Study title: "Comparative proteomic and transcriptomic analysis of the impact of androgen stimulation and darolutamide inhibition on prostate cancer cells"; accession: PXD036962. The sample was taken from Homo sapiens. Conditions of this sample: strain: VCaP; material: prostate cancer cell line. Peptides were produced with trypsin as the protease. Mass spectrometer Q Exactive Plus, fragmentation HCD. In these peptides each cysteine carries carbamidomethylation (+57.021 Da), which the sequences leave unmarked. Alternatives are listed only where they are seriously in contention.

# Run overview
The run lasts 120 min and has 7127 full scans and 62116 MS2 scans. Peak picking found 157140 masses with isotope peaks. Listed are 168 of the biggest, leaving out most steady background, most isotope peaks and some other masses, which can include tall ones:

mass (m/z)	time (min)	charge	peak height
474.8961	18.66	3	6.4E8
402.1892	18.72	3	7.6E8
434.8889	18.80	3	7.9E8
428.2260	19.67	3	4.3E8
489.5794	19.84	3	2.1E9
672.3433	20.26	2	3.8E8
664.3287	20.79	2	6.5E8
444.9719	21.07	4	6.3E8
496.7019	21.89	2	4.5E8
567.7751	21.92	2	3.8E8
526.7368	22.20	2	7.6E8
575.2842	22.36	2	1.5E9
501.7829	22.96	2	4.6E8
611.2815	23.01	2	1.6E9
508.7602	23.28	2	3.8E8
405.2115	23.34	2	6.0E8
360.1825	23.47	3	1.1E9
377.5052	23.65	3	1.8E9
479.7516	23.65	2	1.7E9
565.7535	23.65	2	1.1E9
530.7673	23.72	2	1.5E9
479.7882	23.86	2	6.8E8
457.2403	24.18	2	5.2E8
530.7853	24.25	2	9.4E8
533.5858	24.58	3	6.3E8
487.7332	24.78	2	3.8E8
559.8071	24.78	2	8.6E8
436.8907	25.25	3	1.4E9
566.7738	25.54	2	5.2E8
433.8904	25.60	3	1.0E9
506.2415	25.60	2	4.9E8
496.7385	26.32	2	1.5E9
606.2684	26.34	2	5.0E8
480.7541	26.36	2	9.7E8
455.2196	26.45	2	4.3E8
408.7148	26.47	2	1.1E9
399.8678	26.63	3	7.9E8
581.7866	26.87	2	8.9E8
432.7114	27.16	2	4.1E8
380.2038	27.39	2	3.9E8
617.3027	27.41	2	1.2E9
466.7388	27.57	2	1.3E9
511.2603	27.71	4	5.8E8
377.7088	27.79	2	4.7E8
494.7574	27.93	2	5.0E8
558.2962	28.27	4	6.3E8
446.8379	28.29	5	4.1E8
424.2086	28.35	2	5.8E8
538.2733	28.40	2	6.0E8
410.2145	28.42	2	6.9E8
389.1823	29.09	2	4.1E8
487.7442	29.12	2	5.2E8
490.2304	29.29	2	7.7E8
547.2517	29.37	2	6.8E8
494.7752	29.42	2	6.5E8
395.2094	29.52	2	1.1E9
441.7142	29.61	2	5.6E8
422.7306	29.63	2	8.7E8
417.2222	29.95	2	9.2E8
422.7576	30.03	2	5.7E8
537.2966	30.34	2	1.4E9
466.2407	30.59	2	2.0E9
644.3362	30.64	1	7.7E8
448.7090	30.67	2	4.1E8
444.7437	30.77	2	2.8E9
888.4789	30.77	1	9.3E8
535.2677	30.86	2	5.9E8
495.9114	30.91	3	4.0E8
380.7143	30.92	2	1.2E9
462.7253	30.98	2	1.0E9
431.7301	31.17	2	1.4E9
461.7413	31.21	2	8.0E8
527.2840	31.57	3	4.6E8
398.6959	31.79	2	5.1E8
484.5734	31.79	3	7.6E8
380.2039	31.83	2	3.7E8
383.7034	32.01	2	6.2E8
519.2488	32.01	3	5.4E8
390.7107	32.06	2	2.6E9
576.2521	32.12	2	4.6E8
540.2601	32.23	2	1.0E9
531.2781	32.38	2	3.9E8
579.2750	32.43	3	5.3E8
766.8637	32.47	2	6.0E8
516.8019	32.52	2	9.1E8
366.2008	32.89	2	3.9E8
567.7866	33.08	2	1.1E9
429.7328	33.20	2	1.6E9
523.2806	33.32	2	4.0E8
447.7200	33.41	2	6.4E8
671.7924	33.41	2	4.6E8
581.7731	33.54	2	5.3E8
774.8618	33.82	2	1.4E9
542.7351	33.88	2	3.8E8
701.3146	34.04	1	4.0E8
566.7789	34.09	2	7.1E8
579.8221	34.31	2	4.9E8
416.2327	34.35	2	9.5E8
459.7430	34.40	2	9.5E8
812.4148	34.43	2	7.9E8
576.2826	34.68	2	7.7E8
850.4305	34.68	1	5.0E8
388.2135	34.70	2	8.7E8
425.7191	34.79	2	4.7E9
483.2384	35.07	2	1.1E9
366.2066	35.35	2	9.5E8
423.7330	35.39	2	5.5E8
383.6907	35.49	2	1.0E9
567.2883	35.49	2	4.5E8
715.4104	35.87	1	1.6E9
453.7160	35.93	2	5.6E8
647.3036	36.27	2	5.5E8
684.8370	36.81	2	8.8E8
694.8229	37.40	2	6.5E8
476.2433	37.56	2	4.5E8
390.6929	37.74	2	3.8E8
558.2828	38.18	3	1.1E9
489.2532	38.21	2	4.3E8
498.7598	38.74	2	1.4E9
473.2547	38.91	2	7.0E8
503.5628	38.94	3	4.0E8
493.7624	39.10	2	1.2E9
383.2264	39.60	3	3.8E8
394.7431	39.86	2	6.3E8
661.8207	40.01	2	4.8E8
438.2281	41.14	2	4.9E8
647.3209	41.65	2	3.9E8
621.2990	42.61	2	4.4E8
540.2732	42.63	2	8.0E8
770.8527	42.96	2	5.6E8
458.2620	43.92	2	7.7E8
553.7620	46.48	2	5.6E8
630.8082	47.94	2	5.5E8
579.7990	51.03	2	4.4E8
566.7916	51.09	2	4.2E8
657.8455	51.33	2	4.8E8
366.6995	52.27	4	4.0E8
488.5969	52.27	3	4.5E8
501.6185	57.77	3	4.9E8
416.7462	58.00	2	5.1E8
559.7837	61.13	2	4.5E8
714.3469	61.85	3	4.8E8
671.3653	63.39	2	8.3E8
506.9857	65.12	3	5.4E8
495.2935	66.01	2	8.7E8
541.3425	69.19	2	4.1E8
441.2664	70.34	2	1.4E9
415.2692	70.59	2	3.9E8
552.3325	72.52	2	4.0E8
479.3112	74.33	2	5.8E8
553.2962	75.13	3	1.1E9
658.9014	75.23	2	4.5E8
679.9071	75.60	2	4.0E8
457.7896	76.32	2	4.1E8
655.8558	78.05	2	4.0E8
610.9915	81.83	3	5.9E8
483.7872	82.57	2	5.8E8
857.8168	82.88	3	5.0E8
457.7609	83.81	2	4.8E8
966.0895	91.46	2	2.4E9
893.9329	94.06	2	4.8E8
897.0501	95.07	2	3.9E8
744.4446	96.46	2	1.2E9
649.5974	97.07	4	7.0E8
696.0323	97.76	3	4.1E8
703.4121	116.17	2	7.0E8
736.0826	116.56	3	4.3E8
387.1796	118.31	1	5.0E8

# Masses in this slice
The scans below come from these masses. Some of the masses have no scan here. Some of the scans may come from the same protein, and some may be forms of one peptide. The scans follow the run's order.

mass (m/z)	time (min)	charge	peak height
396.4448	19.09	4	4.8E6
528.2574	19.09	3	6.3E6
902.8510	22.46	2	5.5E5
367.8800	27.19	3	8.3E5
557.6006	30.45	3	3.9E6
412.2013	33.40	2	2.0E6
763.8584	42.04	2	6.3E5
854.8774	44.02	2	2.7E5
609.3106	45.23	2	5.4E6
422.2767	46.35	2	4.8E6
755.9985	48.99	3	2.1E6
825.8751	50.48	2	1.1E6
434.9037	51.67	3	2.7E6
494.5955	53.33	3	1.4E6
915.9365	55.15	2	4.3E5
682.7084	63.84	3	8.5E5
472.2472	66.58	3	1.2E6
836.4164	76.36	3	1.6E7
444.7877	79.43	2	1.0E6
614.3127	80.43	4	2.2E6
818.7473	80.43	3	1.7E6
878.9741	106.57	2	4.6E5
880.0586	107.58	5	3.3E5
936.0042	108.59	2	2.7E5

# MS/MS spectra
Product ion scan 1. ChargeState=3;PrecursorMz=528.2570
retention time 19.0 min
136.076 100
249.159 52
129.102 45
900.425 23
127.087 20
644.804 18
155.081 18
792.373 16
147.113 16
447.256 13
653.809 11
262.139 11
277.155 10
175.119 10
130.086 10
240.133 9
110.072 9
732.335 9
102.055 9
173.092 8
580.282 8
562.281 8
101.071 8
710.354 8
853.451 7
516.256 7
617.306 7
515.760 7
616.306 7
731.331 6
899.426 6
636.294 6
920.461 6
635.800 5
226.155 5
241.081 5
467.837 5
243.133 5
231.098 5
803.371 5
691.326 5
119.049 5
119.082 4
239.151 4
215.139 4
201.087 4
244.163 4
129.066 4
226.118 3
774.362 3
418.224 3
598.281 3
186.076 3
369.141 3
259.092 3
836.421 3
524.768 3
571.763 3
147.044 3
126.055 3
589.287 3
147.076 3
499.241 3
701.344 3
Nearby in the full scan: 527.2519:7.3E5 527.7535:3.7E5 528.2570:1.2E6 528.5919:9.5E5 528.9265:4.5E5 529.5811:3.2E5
Assigned peaks:
147.113 y1
262.139 y2
447.256 y4
562.281 y5
691.326 y6
792.373 y7
920.461 y8
524.768 y9(2+)
589.287 y10(2+)
653.809 y11(2+)
710.354 y12(2+)
277.155 b2
129.102 y1-H2O
130.086 y1-NH3
515.760 y9-H2O(2+)
516.256 y9-NH3(2+)
580.282 y10-H2O(2+)
644.804 y11-H2O(2+)
701.344 y12-H2O(2+)
774.362 b6-NH3
249.159 a2
215.139 LE-CO internal
231.098 TE internal
241.081 EE-H2O internal
243.133 LE internal
259.092 EE internal
101.071 Q immonium
102.055 E immonium
136.076 Y immonium
First choice: YLEEQKTEN(deam)GKDK
Assignment confidence: 99%
Other contenders: nothing close
Source protein: Thyroid hormone receptor-associated protein 3 (THRAP3, Q9Y2W1)

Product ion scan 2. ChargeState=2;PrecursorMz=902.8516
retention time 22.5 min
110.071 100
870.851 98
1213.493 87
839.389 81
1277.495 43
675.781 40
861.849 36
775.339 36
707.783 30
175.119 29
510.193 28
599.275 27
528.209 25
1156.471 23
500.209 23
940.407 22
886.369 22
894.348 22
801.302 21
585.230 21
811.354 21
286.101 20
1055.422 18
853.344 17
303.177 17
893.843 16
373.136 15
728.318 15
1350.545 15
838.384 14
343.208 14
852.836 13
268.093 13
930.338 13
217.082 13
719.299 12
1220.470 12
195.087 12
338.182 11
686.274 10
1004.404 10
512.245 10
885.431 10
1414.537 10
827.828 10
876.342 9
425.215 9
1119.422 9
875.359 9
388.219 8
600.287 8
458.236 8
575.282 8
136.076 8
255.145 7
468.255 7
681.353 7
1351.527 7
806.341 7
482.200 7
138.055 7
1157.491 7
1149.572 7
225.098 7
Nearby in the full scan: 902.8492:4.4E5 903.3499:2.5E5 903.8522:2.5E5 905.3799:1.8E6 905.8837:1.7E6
Assigned peaks:
175.119 y1
338.182 y2
425.215 y3
512.245 y4
599.275 y5
728.318 y6
875.359 y7
1004.404 y8
1119.422 y9
1220.470 y10
1277.495 y11
1414.537 y12
707.783 y12(2+)
217.082 b2
528.209 b5
585.230 b6
686.274 b7
801.302 b8
930.338 b9
811.354 y7-CH4SO
1055.422 y9-CH4SO
1156.471 y10-CH4SO
1213.493 y11-CH4SO
675.781 y12-CH4SO(2+)
286.101 b3-H2O
373.136 b4-H2O
510.193 b5-H2O
500.209 a5
870.851 precursor-CH4SO(2+)
893.843 precursor-H2O(2+)
894.348 precursor-NH3(2+)
195.087 HG internal
225.098 SH internal
110.071 H immonium
136.076 Y immonium
First choice: (fo)-STSSHGTDEM(ox)ESSSYR
Assignment confidence: 85%
Other contenders: nothing close
Source protein: PHD finger protein 6 (PHF6, Q8IWS0)

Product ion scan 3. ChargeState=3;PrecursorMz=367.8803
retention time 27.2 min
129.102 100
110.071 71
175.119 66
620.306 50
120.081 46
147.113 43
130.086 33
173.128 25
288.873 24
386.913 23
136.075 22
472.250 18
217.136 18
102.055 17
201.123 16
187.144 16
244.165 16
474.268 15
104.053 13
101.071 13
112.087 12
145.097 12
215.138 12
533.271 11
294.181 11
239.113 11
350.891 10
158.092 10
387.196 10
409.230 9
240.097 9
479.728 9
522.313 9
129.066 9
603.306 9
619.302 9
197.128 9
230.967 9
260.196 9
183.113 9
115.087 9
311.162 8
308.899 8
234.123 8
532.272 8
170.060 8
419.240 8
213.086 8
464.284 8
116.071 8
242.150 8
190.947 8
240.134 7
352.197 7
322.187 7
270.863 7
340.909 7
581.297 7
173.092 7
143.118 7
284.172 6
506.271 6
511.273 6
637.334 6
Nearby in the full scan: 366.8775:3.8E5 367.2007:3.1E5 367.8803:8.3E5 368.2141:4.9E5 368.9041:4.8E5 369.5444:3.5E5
Assigned peaks:
147.113 y1
294.181 y2
197.128 y3(2+)
464.284 y4
129.102 y1-H2O
130.086 y1-NH3
311.162 b5-NH3(2+)
101.071 Q immonium
104.053 M immonium
110.071 H immonium
120.081 F immonium
First choice: KMIQHAVFK
Assignment confidence: 70%
Other contenders: TVNREELLK (confidence 10%)
Source protein: Signal recognition particle subunit SRP54 (SRP54, P61011), if the peptide is right

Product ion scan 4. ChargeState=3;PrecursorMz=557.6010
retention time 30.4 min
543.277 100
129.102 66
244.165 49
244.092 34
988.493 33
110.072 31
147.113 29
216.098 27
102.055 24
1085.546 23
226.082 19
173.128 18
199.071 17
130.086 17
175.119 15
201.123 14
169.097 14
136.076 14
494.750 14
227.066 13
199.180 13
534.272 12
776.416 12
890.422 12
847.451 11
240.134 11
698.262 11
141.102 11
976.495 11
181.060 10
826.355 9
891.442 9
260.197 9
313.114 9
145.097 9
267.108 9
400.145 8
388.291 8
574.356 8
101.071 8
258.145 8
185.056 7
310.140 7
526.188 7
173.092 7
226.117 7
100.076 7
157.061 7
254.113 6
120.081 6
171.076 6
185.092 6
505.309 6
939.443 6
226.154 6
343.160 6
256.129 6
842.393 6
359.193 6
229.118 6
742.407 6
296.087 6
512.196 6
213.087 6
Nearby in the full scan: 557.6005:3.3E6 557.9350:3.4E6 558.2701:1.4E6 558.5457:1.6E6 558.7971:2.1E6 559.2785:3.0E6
Assigned peaks:
147.113 y1
260.197 y2
388.291 y3
574.356 y5
776.416 y7
891.442 y8
988.493 y9
494.750 y9(2+)
1085.546 y10
543.277 y10(2+)
244.092 b2
129.102 y1-H2O
130.086 y1-NH3
534.272 y10-H2O(2+)
226.082 b2-H2O
227.066 b2-NH3
313.114 b3-H2O
400.145 b4-H2O
216.098 a2
141.102 PA-CO internal
169.097 PA internal
185.092 SP internal
213.087 PD internal
256.129 SPA internal
310.140 PPD internal
343.160 SSPA internal
512.196 PPDSD internal
102.055 E immonium
First choice: NESSPAPPDSDADKLK
Assignment confidence: 99%
Other contenders: nothing close
Source protein: Nonsense-mediated mRNA decay factor SMG8 (SMG8, Q8ND04)

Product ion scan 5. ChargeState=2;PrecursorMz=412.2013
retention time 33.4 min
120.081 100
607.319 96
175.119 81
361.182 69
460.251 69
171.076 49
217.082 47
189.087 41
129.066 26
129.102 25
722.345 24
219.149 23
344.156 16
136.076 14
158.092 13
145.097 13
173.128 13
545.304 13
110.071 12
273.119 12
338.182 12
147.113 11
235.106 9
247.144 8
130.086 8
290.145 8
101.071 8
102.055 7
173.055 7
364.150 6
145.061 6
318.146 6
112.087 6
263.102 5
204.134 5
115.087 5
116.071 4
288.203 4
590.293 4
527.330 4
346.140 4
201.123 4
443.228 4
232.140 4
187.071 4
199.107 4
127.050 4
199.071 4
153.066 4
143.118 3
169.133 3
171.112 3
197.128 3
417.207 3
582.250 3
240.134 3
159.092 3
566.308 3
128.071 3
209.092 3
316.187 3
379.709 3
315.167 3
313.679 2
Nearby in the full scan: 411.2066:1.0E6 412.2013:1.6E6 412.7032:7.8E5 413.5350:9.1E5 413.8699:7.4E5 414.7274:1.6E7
Assigned peaks:
175.119 y1
290.145 y2
361.182 y3
460.251 y4
607.319 y5
722.345 y6
217.082 b2
364.150 b3
158.092 y1-NH3
273.119 y2-NH3
344.156 y3-NH3
443.228 y4-NH3
590.293 y5-NH3
199.071 b2-H2O
346.140 b3-H2O
189.087 a2
143.118 VA-CO internal
171.112 VA internal
187.071 AD internal
219.149 FV-CO internal
235.106 DF-CO internal
247.144 FV internal
263.102 DF internal
112.087 R-NH3 immonium
120.081 F immonium
First choice: TDFVADR
Assignment confidence: 99%
Other contenders: nothing close
Source protein: Isocitrate dehydrogenase [NADP], mitochondrial (IDH2, P48735)

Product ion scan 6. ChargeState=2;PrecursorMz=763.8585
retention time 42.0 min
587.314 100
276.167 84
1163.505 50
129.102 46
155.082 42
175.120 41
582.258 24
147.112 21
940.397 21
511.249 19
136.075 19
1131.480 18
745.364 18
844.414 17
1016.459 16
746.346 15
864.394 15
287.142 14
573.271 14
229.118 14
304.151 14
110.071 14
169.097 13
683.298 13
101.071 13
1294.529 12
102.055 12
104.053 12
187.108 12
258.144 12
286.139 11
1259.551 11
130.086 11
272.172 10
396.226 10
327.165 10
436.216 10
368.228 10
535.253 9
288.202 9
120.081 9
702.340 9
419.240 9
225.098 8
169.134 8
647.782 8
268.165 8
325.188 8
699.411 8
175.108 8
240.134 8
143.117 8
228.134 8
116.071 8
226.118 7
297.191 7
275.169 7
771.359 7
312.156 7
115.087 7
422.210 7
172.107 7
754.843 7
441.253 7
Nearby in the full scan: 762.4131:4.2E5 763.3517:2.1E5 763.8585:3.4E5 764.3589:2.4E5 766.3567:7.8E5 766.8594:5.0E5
Assigned peaks:
175.120 y1
276.167 y2
587.314 y5
702.340 y6
844.414 y8
1016.459 y10
1131.480 y11
1259.551 y13
155.082 b2
268.165 b3
325.188 b4
396.226 b5
511.249 b6
683.298 b8
940.397 b11
297.191 a4
368.228 a5
754.843 precursor-H2O(2+)
228.134 GLG internal
312.156 DPV internal
First choice: PGLGADGDAADPVDTR
Assignment confidence: 99%
Other contenders: nothing close
Source protein: Protein FAM193A (FAM193A, P78312)

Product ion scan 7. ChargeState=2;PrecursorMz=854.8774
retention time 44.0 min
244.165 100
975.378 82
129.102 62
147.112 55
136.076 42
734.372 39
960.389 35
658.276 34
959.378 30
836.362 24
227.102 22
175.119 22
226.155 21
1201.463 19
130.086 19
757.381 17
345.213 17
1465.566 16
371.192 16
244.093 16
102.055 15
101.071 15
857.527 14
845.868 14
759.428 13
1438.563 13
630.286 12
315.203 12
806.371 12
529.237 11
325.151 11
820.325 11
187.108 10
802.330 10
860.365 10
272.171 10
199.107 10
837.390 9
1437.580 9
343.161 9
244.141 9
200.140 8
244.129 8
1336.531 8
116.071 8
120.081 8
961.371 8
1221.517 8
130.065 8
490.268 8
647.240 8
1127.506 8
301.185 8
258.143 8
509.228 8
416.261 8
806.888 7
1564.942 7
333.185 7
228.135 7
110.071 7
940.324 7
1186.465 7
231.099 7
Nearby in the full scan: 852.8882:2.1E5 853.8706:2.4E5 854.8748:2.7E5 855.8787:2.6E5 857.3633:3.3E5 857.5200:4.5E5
Assigned peaks:
147.112 y1
244.165 y2
345.213 y3
734.372 y6
529.237 b4
658.276 b5
975.378 b7
1201.463 b9
1465.566 b11
129.102 y1-H2O
130.086 y1-NH3
226.155 y2-H2O
490.268 y4-H2O
630.286 a5
1437.580 a11
845.868 precursor-H2O(2+)
199.107 TP internal
227.102 PE internal
102.055 E immonium
136.076 Y immonium
First choice: NREEEW(ox)DPEYTPK
Assignment confidence: 75%
Other contenders: nothing close
Source protein: Thyroid hormone receptor-associated protein 3 (THRAP3, Q9Y2W1), if the peptide is right

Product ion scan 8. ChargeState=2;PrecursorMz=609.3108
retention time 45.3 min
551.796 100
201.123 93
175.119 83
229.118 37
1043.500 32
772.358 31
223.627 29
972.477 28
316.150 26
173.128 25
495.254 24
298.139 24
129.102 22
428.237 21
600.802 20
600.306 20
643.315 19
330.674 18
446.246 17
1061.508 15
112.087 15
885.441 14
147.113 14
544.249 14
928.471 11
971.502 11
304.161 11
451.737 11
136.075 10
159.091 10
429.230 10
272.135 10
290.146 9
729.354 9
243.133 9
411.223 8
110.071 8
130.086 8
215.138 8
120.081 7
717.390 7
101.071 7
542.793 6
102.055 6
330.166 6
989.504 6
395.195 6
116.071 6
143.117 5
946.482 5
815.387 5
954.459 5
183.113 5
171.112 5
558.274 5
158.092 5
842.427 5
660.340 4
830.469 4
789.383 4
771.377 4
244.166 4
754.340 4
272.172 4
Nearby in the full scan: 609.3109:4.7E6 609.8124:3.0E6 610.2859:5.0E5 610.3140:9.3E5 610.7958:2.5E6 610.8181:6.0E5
Assigned peaks:
175.119 y1
290.146 y2
446.246 y3
660.340 y5
330.674 y5(2+)
789.383 y6
395.195 y6(2+)
451.737 y7(2+)
989.504 y8
495.254 y8(2+)
551.796 y9(2+)
229.118 b2
316.150 b3
429.230 b4
558.274 b5
928.471 b8
1043.500 b9
158.092 y1-NH3
272.135 y2-H2O
428.237 y3-H2O
544.249 y4-NH3
643.315 y5-NH3
771.377 y6-H2O
885.441 y7-NH3
972.477 y8-NH3
542.793 y9-H2O(2+)
298.139 b3-H2O
411.223 b4-H2O
201.123 a2
600.306 precursor-H2O(2+)
600.802 precursor-NH3(2+)
215.138 LE-CO internal
243.133 LE internal
330.166 SLE internal
102.055 E immonium
112.087 R-NH3 immonium
First choice: DLSLEVDRDR
Assignment confidence: 99%
Other contenders: nothing close
Source protein: E3 ubiquitin-protein ligase UBR5 (UBR5, O95071)

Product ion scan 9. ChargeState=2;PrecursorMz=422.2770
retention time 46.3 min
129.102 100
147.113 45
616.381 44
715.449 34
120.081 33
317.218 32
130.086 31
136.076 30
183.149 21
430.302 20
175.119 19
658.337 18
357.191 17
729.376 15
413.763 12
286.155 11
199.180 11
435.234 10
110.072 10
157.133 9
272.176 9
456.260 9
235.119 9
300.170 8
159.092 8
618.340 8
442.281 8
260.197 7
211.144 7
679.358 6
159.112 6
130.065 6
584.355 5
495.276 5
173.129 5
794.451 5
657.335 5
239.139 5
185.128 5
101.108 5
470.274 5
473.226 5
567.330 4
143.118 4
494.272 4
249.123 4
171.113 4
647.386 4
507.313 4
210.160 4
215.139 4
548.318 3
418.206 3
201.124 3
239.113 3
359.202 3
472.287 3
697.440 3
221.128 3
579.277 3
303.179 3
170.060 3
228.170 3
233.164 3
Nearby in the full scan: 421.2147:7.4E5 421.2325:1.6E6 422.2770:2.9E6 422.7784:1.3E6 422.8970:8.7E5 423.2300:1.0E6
Assigned peaks:
147.113 y1
260.197 y2
317.218 y3
430.302 y4
616.381 y5
715.449 y6
228.170 b2
584.355 b5
697.440 b6
129.102 y1-H2O
130.086 y1-NH3
210.160 b2-H2O
211.144 b2-NH3
567.330 b5-NH3
101.108 a1
413.763 precursor-NH3(2+)
357.191 WIG internal
456.260 VWIG internal
470.274 WIGI internal
159.092 W immonium
First choice: KVWIGIK
Assignment confidence: 99%
Other contenders: nothing close
Source protein: Vesicle-fusing ATPase (NSF, P46459)
Apparently also in the isolation window: THPHFVIPYR, charge 3, m/z 422.90; its peaks: y1 175.119, b2 239.113, y3 435.234, b4 473.226, y4 548.318, y5 647.386, y6 794.451

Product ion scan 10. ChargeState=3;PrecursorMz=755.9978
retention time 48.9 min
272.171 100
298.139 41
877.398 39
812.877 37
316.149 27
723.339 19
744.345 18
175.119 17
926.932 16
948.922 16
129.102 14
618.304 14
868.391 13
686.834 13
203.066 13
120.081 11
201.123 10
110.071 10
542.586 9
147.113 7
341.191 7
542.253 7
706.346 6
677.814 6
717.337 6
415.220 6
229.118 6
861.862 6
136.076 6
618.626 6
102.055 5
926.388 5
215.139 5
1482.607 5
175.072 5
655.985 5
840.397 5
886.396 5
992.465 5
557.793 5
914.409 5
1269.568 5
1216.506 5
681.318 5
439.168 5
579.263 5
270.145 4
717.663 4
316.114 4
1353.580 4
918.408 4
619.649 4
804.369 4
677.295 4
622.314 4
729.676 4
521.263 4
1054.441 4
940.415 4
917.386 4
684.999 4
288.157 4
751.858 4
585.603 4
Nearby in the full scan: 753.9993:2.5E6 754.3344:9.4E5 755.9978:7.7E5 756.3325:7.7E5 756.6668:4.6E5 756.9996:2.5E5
Assigned peaks:
175.119 y1
272.171 y2
439.168 y3
861.862 y13(2+)
926.388 y14(2+)
203.066 b2
316.149 b3
415.220 b4
681.318 b6
1054.441 b9
914.409 b15(2+)
341.191 y3-H3PO4
557.793 y9-H3PO4(2+)
622.314 y10-H3PO4(2+)
686.834 y11-H3PO4(2+)
744.345 y12-H3PO4(2+)
812.877 y13-H3PO4(2+)
877.398 y14-H3PO4(2+)
917.386 y14-H2O(2+)
926.932 y15-H3PO4(2+)
298.139 b3-H2O
948.922 b16-H3PO4(2+)
175.072 a2
288.157 a3
723.339 precursor-H3PO4(3+)
201.123 SL internal
229.118 VE internal
102.055 E immonium
110.071 H immonium
120.081 F immonium
First choice: DSLVEHDEEFVQRQDS(ph)PR
Assignment confidence: 99%
Other contenders: nothing close
Source protein: Protein prune homolog 2 (PRUNE2, Q8WUY3)

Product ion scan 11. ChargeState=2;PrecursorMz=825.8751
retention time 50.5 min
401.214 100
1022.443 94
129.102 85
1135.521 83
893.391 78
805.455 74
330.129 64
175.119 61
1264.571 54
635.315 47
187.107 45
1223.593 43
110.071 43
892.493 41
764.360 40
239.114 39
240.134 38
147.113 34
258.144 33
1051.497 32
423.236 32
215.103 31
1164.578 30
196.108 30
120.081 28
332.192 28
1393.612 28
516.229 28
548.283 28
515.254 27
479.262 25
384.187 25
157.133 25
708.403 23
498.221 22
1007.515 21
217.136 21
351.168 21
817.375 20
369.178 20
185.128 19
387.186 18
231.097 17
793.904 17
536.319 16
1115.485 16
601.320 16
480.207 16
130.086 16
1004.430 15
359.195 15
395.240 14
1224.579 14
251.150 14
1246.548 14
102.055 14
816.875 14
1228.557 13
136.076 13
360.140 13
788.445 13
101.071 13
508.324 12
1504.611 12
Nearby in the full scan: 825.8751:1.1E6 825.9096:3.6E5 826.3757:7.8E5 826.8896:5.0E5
Assigned peaks:
175.119 y1
401.214 y3
548.283 y4
635.315 y5
764.360 y6
893.391 y7
1022.443 y8
1135.521 y9
1264.571 y10
1393.612 y11
258.144 b2
387.186 b3
516.229 b4
384.187 y3-NH3
1004.430 y8-H2O
1246.548 y10-H2O
240.134 b2-H2O
369.178 b3-H2O
498.221 b4-H2O
129.102 a1
359.195 a3
816.875 precursor-H2O(2+)
231.097 TE internal
360.140 TEE internal
102.055 E immonium
120.081 F immonium
817.375 precursor-H2O(2+)+i
First choice: (fo)-KTEELEEESFPER
Assignment confidence: 60%
Other contenders: K(fo)TEELEEESFPER (confidence 15%); KT(fo)EELEEESFPER (confidence 15%)
Source protein: Thyroid hormone receptor-associated protein 3 (THRAP3, Q9Y2W1)

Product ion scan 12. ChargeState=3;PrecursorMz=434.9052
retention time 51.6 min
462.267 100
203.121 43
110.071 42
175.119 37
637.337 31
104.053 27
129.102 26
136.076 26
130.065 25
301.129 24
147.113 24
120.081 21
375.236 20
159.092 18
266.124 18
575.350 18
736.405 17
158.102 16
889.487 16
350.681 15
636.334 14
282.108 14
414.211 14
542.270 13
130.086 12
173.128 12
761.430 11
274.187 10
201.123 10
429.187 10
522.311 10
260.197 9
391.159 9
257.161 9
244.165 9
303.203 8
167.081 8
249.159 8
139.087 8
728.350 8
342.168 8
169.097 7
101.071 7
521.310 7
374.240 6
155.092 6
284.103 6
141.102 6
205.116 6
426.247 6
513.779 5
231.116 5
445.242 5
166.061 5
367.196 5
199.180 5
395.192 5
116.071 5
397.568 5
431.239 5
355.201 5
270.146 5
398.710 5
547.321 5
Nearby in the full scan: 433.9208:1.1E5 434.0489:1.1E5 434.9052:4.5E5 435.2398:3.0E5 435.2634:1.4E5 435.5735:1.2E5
Assigned peaks:
175.119 y1
274.187 y2
375.236 y3
462.267 y4
575.350 y5
761.430 y6
889.487 y7
445.242 y7(2+)
513.779 y8(2+)
414.211 b3
542.270 b4
728.350 b5
257.161 y2-NH3
249.159 a2
429.187 YHQ internal
101.071 Q immonium
110.071 H immonium
136.076 Y immonium
159.092 W immonium
First choice: LYHQWLSTVR
Assignment confidence: 99%
Other contenders: nothing close
Source protein: DENN domain-containing protein 1A (DENND1A, Q8TEH3)

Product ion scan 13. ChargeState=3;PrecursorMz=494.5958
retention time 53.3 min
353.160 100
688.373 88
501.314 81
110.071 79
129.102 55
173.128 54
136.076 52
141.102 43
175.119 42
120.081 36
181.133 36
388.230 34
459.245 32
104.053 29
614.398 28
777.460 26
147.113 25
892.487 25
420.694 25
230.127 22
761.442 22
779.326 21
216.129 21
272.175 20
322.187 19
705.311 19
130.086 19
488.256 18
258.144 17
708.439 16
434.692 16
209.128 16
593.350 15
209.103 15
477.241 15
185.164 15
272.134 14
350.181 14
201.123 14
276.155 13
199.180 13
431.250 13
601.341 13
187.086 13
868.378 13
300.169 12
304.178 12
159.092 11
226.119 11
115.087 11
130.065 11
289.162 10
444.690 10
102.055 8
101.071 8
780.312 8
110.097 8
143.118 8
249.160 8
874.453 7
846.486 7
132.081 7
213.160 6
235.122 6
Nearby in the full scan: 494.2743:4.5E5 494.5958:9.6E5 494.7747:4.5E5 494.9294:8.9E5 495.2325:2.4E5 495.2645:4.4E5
Assigned peaks:
175.119 y1
289.162 y2
388.230 y3
501.314 y4
614.398 y5
777.460 y6
892.487 y7
209.103 b2
322.187 b3
459.245 b4
230.127 b4(2+)
705.311 b6
353.160 b6(2+)
868.378 b7
434.692 b7(2+)
272.134 y2-NH3
304.178 b3-H2O
431.250 a4
185.164 LV-CO internal
213.160 LV internal
104.053 M immonium
110.071 H immonium
136.076 Y immonium
First choice: HALHMDYILVNR
Assignment confidence: 99%
Other contenders: nothing close
Source protein: Protein prune homolog 2 (PRUNE2, Q8WUY3)

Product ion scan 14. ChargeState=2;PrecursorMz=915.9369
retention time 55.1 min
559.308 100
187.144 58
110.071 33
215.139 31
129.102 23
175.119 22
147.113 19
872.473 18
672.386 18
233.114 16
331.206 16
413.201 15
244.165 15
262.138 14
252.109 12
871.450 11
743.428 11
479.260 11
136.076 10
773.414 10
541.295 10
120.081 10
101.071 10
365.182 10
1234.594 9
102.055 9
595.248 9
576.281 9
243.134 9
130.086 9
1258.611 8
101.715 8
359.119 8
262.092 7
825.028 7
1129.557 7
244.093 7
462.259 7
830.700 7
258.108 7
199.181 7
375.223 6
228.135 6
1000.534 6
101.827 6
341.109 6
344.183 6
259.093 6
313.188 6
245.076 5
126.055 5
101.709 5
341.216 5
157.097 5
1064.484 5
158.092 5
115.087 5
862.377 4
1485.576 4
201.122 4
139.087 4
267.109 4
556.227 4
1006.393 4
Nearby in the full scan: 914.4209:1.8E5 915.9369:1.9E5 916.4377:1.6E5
Assigned peaks:
147.113 y1
262.138 y2
375.223 y3
462.259 y4
559.308 y5
672.386 y6
743.428 y7
872.473 y8
1000.534 y9
1129.557 y10
1258.611 y11
215.139 b2
344.183 b3
129.102 y1-H2O
130.086 y1-NH3
541.295 y5-H2O
556.227 b5-NH3
187.144 a2
201.122 SL internal
243.134 LE internal
244.093 EN internal
245.076 DE internal
258.108 EQ internal
259.093 EE internal
341.109 END-H2O internal
359.119 END internal
413.201 PSLD internal
101.071 Q immonium
102.055 E immonium
First choice: TLENDEEQEALPSLDK
Assignment confidence: 99%
Other contenders: nothing close
Source protein: 5'-nucleotidase domain-containing protein 1 (NT5DC1, Q5TFE4)

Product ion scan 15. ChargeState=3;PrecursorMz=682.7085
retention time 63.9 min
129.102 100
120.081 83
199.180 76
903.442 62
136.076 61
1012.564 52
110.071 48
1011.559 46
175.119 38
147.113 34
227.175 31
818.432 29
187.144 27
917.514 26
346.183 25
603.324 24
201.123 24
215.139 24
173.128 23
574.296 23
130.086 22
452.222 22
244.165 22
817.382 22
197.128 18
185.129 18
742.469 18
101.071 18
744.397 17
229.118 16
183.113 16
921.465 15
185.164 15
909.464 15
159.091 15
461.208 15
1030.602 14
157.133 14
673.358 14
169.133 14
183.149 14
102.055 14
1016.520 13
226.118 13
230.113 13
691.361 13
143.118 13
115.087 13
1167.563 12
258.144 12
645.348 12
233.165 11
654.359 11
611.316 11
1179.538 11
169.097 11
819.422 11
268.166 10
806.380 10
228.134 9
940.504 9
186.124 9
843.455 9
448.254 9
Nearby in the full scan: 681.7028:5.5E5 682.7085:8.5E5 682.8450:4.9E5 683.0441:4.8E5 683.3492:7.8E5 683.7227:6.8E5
Assigned peaks:
147.113 y1
691.361 y6
346.183 y6(2+)
806.380 y7
903.442 y8
452.222 y8(2+)
1016.520 y9
818.432 b7
917.514 b8
1030.602 b9
129.102 y1-H2O
130.086 y1-NH3
258.144 y2-H2O
673.358 y6-H2O
1012.564 b9-H2O
102.055 E immonium
120.081 F immonium
First choice: KVNFTVEVLLPDKASEEK
Assignment confidence: 90%
Other contenders: nothing close
Source protein: SEC14-like protein 2 (SEC14L2, O76054)

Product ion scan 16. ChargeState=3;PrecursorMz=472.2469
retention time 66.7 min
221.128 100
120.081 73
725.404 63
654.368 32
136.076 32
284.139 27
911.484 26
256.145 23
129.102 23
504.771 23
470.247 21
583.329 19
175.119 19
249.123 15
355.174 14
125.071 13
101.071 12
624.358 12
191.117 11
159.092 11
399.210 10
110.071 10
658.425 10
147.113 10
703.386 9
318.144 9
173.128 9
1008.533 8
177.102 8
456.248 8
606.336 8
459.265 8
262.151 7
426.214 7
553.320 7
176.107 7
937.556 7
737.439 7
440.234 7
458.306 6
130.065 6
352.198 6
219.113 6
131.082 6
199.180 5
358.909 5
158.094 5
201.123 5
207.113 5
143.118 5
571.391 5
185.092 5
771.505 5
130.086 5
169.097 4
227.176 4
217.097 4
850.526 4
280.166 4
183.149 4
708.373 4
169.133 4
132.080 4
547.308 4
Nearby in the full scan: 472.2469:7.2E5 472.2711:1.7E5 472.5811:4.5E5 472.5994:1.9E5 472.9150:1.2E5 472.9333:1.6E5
Assigned peaks:
175.119 y1
262.151 y2
399.210 y3
470.247 y4
583.329 y5
654.368 y6
725.404 y7
911.484 y8
456.248 y8(2+)
1008.533 y9
504.771 y9(2+)
249.123 b2
158.094 y1-NH3
708.373 y7-NH3
318.144 b3-H2O
221.128 a2
169.097 AP internal
256.145 PW-CO internal
284.139 PW internal
355.174 APW internal
426.214 APWA internal
110.071 H immonium
120.081 F immonium
159.092 W immonium
First choice: TFSAPWAALAHSR
Assignment confidence: 99%
Other contenders: nothing close
Source protein: Transmembrane and coiled-coil domain-containing protein 4 (TMCO4, Q5TGY1)
Apparently also in the isolation window: FAYPSLLAIHQR, charge 3, m/z 472.60; its peaks: b2 219.113, y3 440.234, y4 553.320, y5 624.358, y6 737.439, y7 850.526, y8 937.556

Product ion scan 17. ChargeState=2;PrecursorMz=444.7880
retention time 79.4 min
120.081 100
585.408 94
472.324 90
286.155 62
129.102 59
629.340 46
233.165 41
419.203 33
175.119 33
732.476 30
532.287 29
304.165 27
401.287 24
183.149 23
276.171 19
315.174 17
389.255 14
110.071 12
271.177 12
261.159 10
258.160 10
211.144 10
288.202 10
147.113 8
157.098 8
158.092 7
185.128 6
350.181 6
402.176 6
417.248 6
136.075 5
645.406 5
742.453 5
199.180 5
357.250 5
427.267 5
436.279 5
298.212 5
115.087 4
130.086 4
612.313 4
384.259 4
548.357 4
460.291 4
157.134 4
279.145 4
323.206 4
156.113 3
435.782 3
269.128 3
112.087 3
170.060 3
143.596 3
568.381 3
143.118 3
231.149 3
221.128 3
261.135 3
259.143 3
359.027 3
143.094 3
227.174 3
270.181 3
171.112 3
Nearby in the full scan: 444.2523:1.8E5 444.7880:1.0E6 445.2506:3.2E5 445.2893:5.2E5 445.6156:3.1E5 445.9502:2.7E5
Assigned peaks:
175.119 y1
288.202 y2
401.287 y3
472.324 y4
585.408 y5
732.476 y6
157.098 b1
304.165 b2
417.248 b3
158.092 y1-NH3
271.177 y2-NH3
384.259 y3-NH3
568.381 y5-NH3
286.155 b2-H2O
129.102 a1
276.171 a2
389.255 a3
435.782 precursor-H2O(2+)
157.134 LA-CO internal
185.128 LA internal
199.180 LL-CO internal
227.174 LL internal
233.165 FL-CO internal
261.159 FL internal
298.212 LAL internal
112.087 R-NH3 immonium
120.081 F immonium
First choice: (fo)-KFLALLR
Assignment confidence: 65%
Other contenders: K(fo)FLALLR (confidence 20%)
Source protein: Vesicle-fusing ATPase (NSF, P46459)

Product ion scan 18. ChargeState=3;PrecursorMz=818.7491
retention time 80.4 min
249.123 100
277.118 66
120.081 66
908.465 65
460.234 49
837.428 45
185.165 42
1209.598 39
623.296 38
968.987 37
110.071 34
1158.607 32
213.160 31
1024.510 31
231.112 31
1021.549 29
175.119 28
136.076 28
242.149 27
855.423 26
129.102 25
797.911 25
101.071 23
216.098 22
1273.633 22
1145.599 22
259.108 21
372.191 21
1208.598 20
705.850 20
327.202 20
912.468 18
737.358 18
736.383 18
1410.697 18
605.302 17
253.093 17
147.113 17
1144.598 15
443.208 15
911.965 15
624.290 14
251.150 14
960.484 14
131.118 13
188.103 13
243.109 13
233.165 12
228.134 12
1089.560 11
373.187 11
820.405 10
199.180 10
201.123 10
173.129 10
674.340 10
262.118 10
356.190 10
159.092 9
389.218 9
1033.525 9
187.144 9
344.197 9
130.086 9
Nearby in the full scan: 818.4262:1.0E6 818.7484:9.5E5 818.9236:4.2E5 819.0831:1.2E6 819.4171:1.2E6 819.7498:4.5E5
Assigned peaks:
175.119 y1
460.234 y4
623.296 y5
736.383 y6
837.428 y7
908.465 y8
1021.549 y9
1158.607 y10
1273.633 y11
1410.697 y12
705.850 y12(2+)
797.911 y14(2+)
855.423 y15(2+)
911.965 y16(2+)
968.987 y17(2+)
1089.560 y19(2+)
277.118 b2
443.208 y4-NH3
820.405 y7-NH3
1024.510 y18-NH3(2+)
259.108 b2-H2O
372.191 b3-H2O
249.123 a2
228.134 NL internal
242.149 LQ internal
243.109 QN internal
251.150 LH internal
253.093 HD internal
356.190 LQN internal
389.218 FLQ internal
101.071 Q immonium
110.071 H immonium
120.081 F immonium
136.076 Y immonium
912.468 y16(2+)+i
First choice: EFLQNLDALHDHLATIYPGMR
Assignment confidence: 99%
Other contenders: nothing close
Source protein: Guanylate cyclase soluble subunit beta-1 (GUCY1B1, Q02153)

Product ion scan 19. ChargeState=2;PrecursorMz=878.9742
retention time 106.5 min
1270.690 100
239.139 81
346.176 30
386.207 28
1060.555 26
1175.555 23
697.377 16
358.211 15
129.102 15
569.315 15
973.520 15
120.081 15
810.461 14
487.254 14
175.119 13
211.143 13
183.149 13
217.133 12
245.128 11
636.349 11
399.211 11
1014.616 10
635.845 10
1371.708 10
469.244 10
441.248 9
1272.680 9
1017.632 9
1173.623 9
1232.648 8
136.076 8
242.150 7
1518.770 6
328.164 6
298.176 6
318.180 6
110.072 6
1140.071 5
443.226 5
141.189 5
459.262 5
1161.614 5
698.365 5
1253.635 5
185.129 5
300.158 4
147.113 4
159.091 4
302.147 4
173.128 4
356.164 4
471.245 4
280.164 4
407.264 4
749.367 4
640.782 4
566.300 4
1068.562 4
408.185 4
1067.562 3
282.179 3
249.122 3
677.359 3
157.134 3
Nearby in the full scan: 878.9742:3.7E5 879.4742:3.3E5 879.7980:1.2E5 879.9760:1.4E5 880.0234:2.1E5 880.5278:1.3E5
Assigned peaks:
175.119 y1
399.211 y3
569.315 y5
697.377 y6
810.461 y7
973.520 y8
1173.623 y10
1270.690 y11
635.845 y11(2+)
239.139 b2
386.207 b3
487.254 b4
1060.555 b9
677.359 y12-H2O(2+)
469.244 b4-H2O
566.300 b5-H2O
211.143 a2
358.211 a3
459.262 a4
217.133 PF-CO internal
242.150 IQ internal
245.128 PF internal
249.122 FT internal
280.164 PLS-H2O internal
298.176 PLS internal
328.164 PFT-H2O internal
346.176 PFT internal
443.226 PFTP internal
110.072 H immonium
120.081 F immonium
136.076 Y immonium
636.349 y11(2+)+i
First choice: (fo)-LPFTPLSYIQGLSHR
Assignment confidence: 85%
Other contenders: nothing close
Source protein: Calcium load-activated calcium channel (TMCO1, Q9UM00)

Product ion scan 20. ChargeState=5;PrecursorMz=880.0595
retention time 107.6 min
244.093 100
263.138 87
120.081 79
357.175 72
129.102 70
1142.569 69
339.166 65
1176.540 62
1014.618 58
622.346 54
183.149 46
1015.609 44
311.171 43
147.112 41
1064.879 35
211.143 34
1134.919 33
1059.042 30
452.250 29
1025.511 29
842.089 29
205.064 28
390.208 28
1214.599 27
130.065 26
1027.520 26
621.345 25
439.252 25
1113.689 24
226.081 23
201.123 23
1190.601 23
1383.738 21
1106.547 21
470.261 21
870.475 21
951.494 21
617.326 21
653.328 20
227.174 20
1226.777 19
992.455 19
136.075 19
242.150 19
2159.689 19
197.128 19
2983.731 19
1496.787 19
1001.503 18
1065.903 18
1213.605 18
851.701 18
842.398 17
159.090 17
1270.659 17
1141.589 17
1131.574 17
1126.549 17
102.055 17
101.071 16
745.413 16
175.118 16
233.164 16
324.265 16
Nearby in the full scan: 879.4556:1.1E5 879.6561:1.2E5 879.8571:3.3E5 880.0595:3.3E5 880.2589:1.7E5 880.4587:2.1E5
Assigned peaks:
147.112 y1
1142.569 y10
1270.659 y11
1383.738 y12
1190.601 y20(2+)
1064.879 y28(3+)
1134.919 y30(3+)
244.093 b2
357.175 b3
470.261 b4
617.326 b5
992.455 b9
129.102 y1-H2O
1027.520 y9-H2O
226.081 b2-H2O
339.166 b3-H2O
452.250 b4-H2O
102.055 a1
439.252 PLLD internal
101.071 Q immonium
120.081 F immonium
136.075 Y immonium
First choice: ENILFGM(ox)GNPLLDISAVVDKDFLDKYSLKPNDQILAEDK with an M+2 precursor
Assignment confidence: 90%
Other contenders: nothing close
Source protein: Adenosine kinase (ADK, P55263)

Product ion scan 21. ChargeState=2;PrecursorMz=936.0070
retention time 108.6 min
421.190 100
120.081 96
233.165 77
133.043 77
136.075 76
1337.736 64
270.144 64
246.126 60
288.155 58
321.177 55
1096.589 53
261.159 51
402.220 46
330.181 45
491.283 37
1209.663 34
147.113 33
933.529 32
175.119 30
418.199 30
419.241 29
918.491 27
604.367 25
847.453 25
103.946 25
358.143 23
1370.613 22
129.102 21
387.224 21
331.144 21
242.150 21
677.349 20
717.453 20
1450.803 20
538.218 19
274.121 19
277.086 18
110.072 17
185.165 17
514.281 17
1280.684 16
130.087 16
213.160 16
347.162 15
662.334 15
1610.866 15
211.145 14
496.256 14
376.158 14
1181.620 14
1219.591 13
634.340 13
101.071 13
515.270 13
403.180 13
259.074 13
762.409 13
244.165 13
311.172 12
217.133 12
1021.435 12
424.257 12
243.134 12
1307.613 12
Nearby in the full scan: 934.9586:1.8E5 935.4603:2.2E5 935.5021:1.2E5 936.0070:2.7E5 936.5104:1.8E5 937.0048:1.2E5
Assigned peaks:
147.113 y1
321.177 y3
491.283 y5
604.367 y6
717.453 y7
933.529 y9
1096.589 y10
1209.663 y11
1337.736 y13
1450.803 y14
1610.866 y15
261.159 b2
421.190 b3
662.334 b6
129.102 y1-H2O
130.087 y1-NH3
403.180 b3-H2O
233.165 a2
634.340 a6
242.150 IGA internal
243.134 EL internal
246.126 IC-CO internal
274.121 IC internal
331.144 CIG internal
120.081 F immonium
133.043 C(cam) immonium
136.075 Y immonium
First choice: FICIGALYSELLAVSSK
Assignment confidence: 99%
Other contenders: nothing close
Source protein: E3 ubiquitin-protein ligase UBR5 (UBR5, O95071)

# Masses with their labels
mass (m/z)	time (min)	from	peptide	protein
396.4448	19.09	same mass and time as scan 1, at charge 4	YLEEQKTEN(deam)GKDK	THRAP3
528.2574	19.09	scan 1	YLEEQKTEN(deam)GKDK	THRAP3
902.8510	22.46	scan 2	(fo)-STSSHGTDEM(ox)ESSSYR	PHF6
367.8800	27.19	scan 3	KMIQHAVFK (uncertain)	SRP54, if the peptide is right
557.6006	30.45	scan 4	NESSPAPPDSDADKLK	SMG8
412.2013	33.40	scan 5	TDFVADR	IDH2
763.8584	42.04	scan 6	PGLGADGDAADPVDTR	FAM193A
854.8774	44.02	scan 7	NREEEW(ox)DPEYTPK (uncertain)	THRAP3, if the peptide is right
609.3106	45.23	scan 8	DLSLEVDRDR	UBR5
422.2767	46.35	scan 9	KVWIGIK	NSF
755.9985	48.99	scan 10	DSLVEHDEEFVQRQDS(ph)PR	PRUNE2
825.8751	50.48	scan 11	(fo)-KTEELEEESFPER (site uncertain)	THRAP3
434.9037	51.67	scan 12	LYHQWLSTVR	DENND1A
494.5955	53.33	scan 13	HALHMDYILVNR	PRUNE2
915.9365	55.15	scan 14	TLENDEEQEALPSLDK	NT5DC1
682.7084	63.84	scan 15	KVNFTVEVLLPDKASEEK	SEC14L2
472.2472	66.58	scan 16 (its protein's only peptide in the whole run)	TFSAPWAALAHSR	TMCO4 (rests on one peptide)
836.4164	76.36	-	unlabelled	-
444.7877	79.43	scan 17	(fo)-KFLALLR (site uncertain)	NSF
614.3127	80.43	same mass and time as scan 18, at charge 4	EFLQNLDALHDHLATIYPGMR	GUCY1B1
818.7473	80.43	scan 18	EFLQNLDALHDHLATIYPGMR	GUCY1B1
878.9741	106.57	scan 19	(fo)-LPFTPLSYIQGLSHR	TMCO1
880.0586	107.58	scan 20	ENILFGM(ox)GNPLLDISAVVDKDFLDKYSLKPNDQILAEDK with an M+2 precursor	ADK
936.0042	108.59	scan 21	FICIGALYSELLAVSSK	UBR5

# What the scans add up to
- Scans 1 and 11: 2 peptides of Thyroid hormone receptor-associated protein 3 (THRAP3, Q9Y2W1). These scans cover residues 348-360 and 486-498 of its 955 residues. Scan 7 may belong here too.
- Scans 8 and 21: 2 peptides of E3 ubiquitin-protein ligase UBR5 (UBR5, O95071). These scans cover residues 371-387 and 2239-2248 of its 2799 residues.
- Scans 9 and 17: 2 peptides of Vesicle-fusing ATPase (NSF, P46459). These scans cover residues 702-708 and 728-734 of its 744 residues.
- Scans 10 and 13: 2 peptides of Protein prune homolog 2 (PRUNE2, Q8WUY3). These scans cover residues 561-578 and 2544-2555 of its 3088 residues.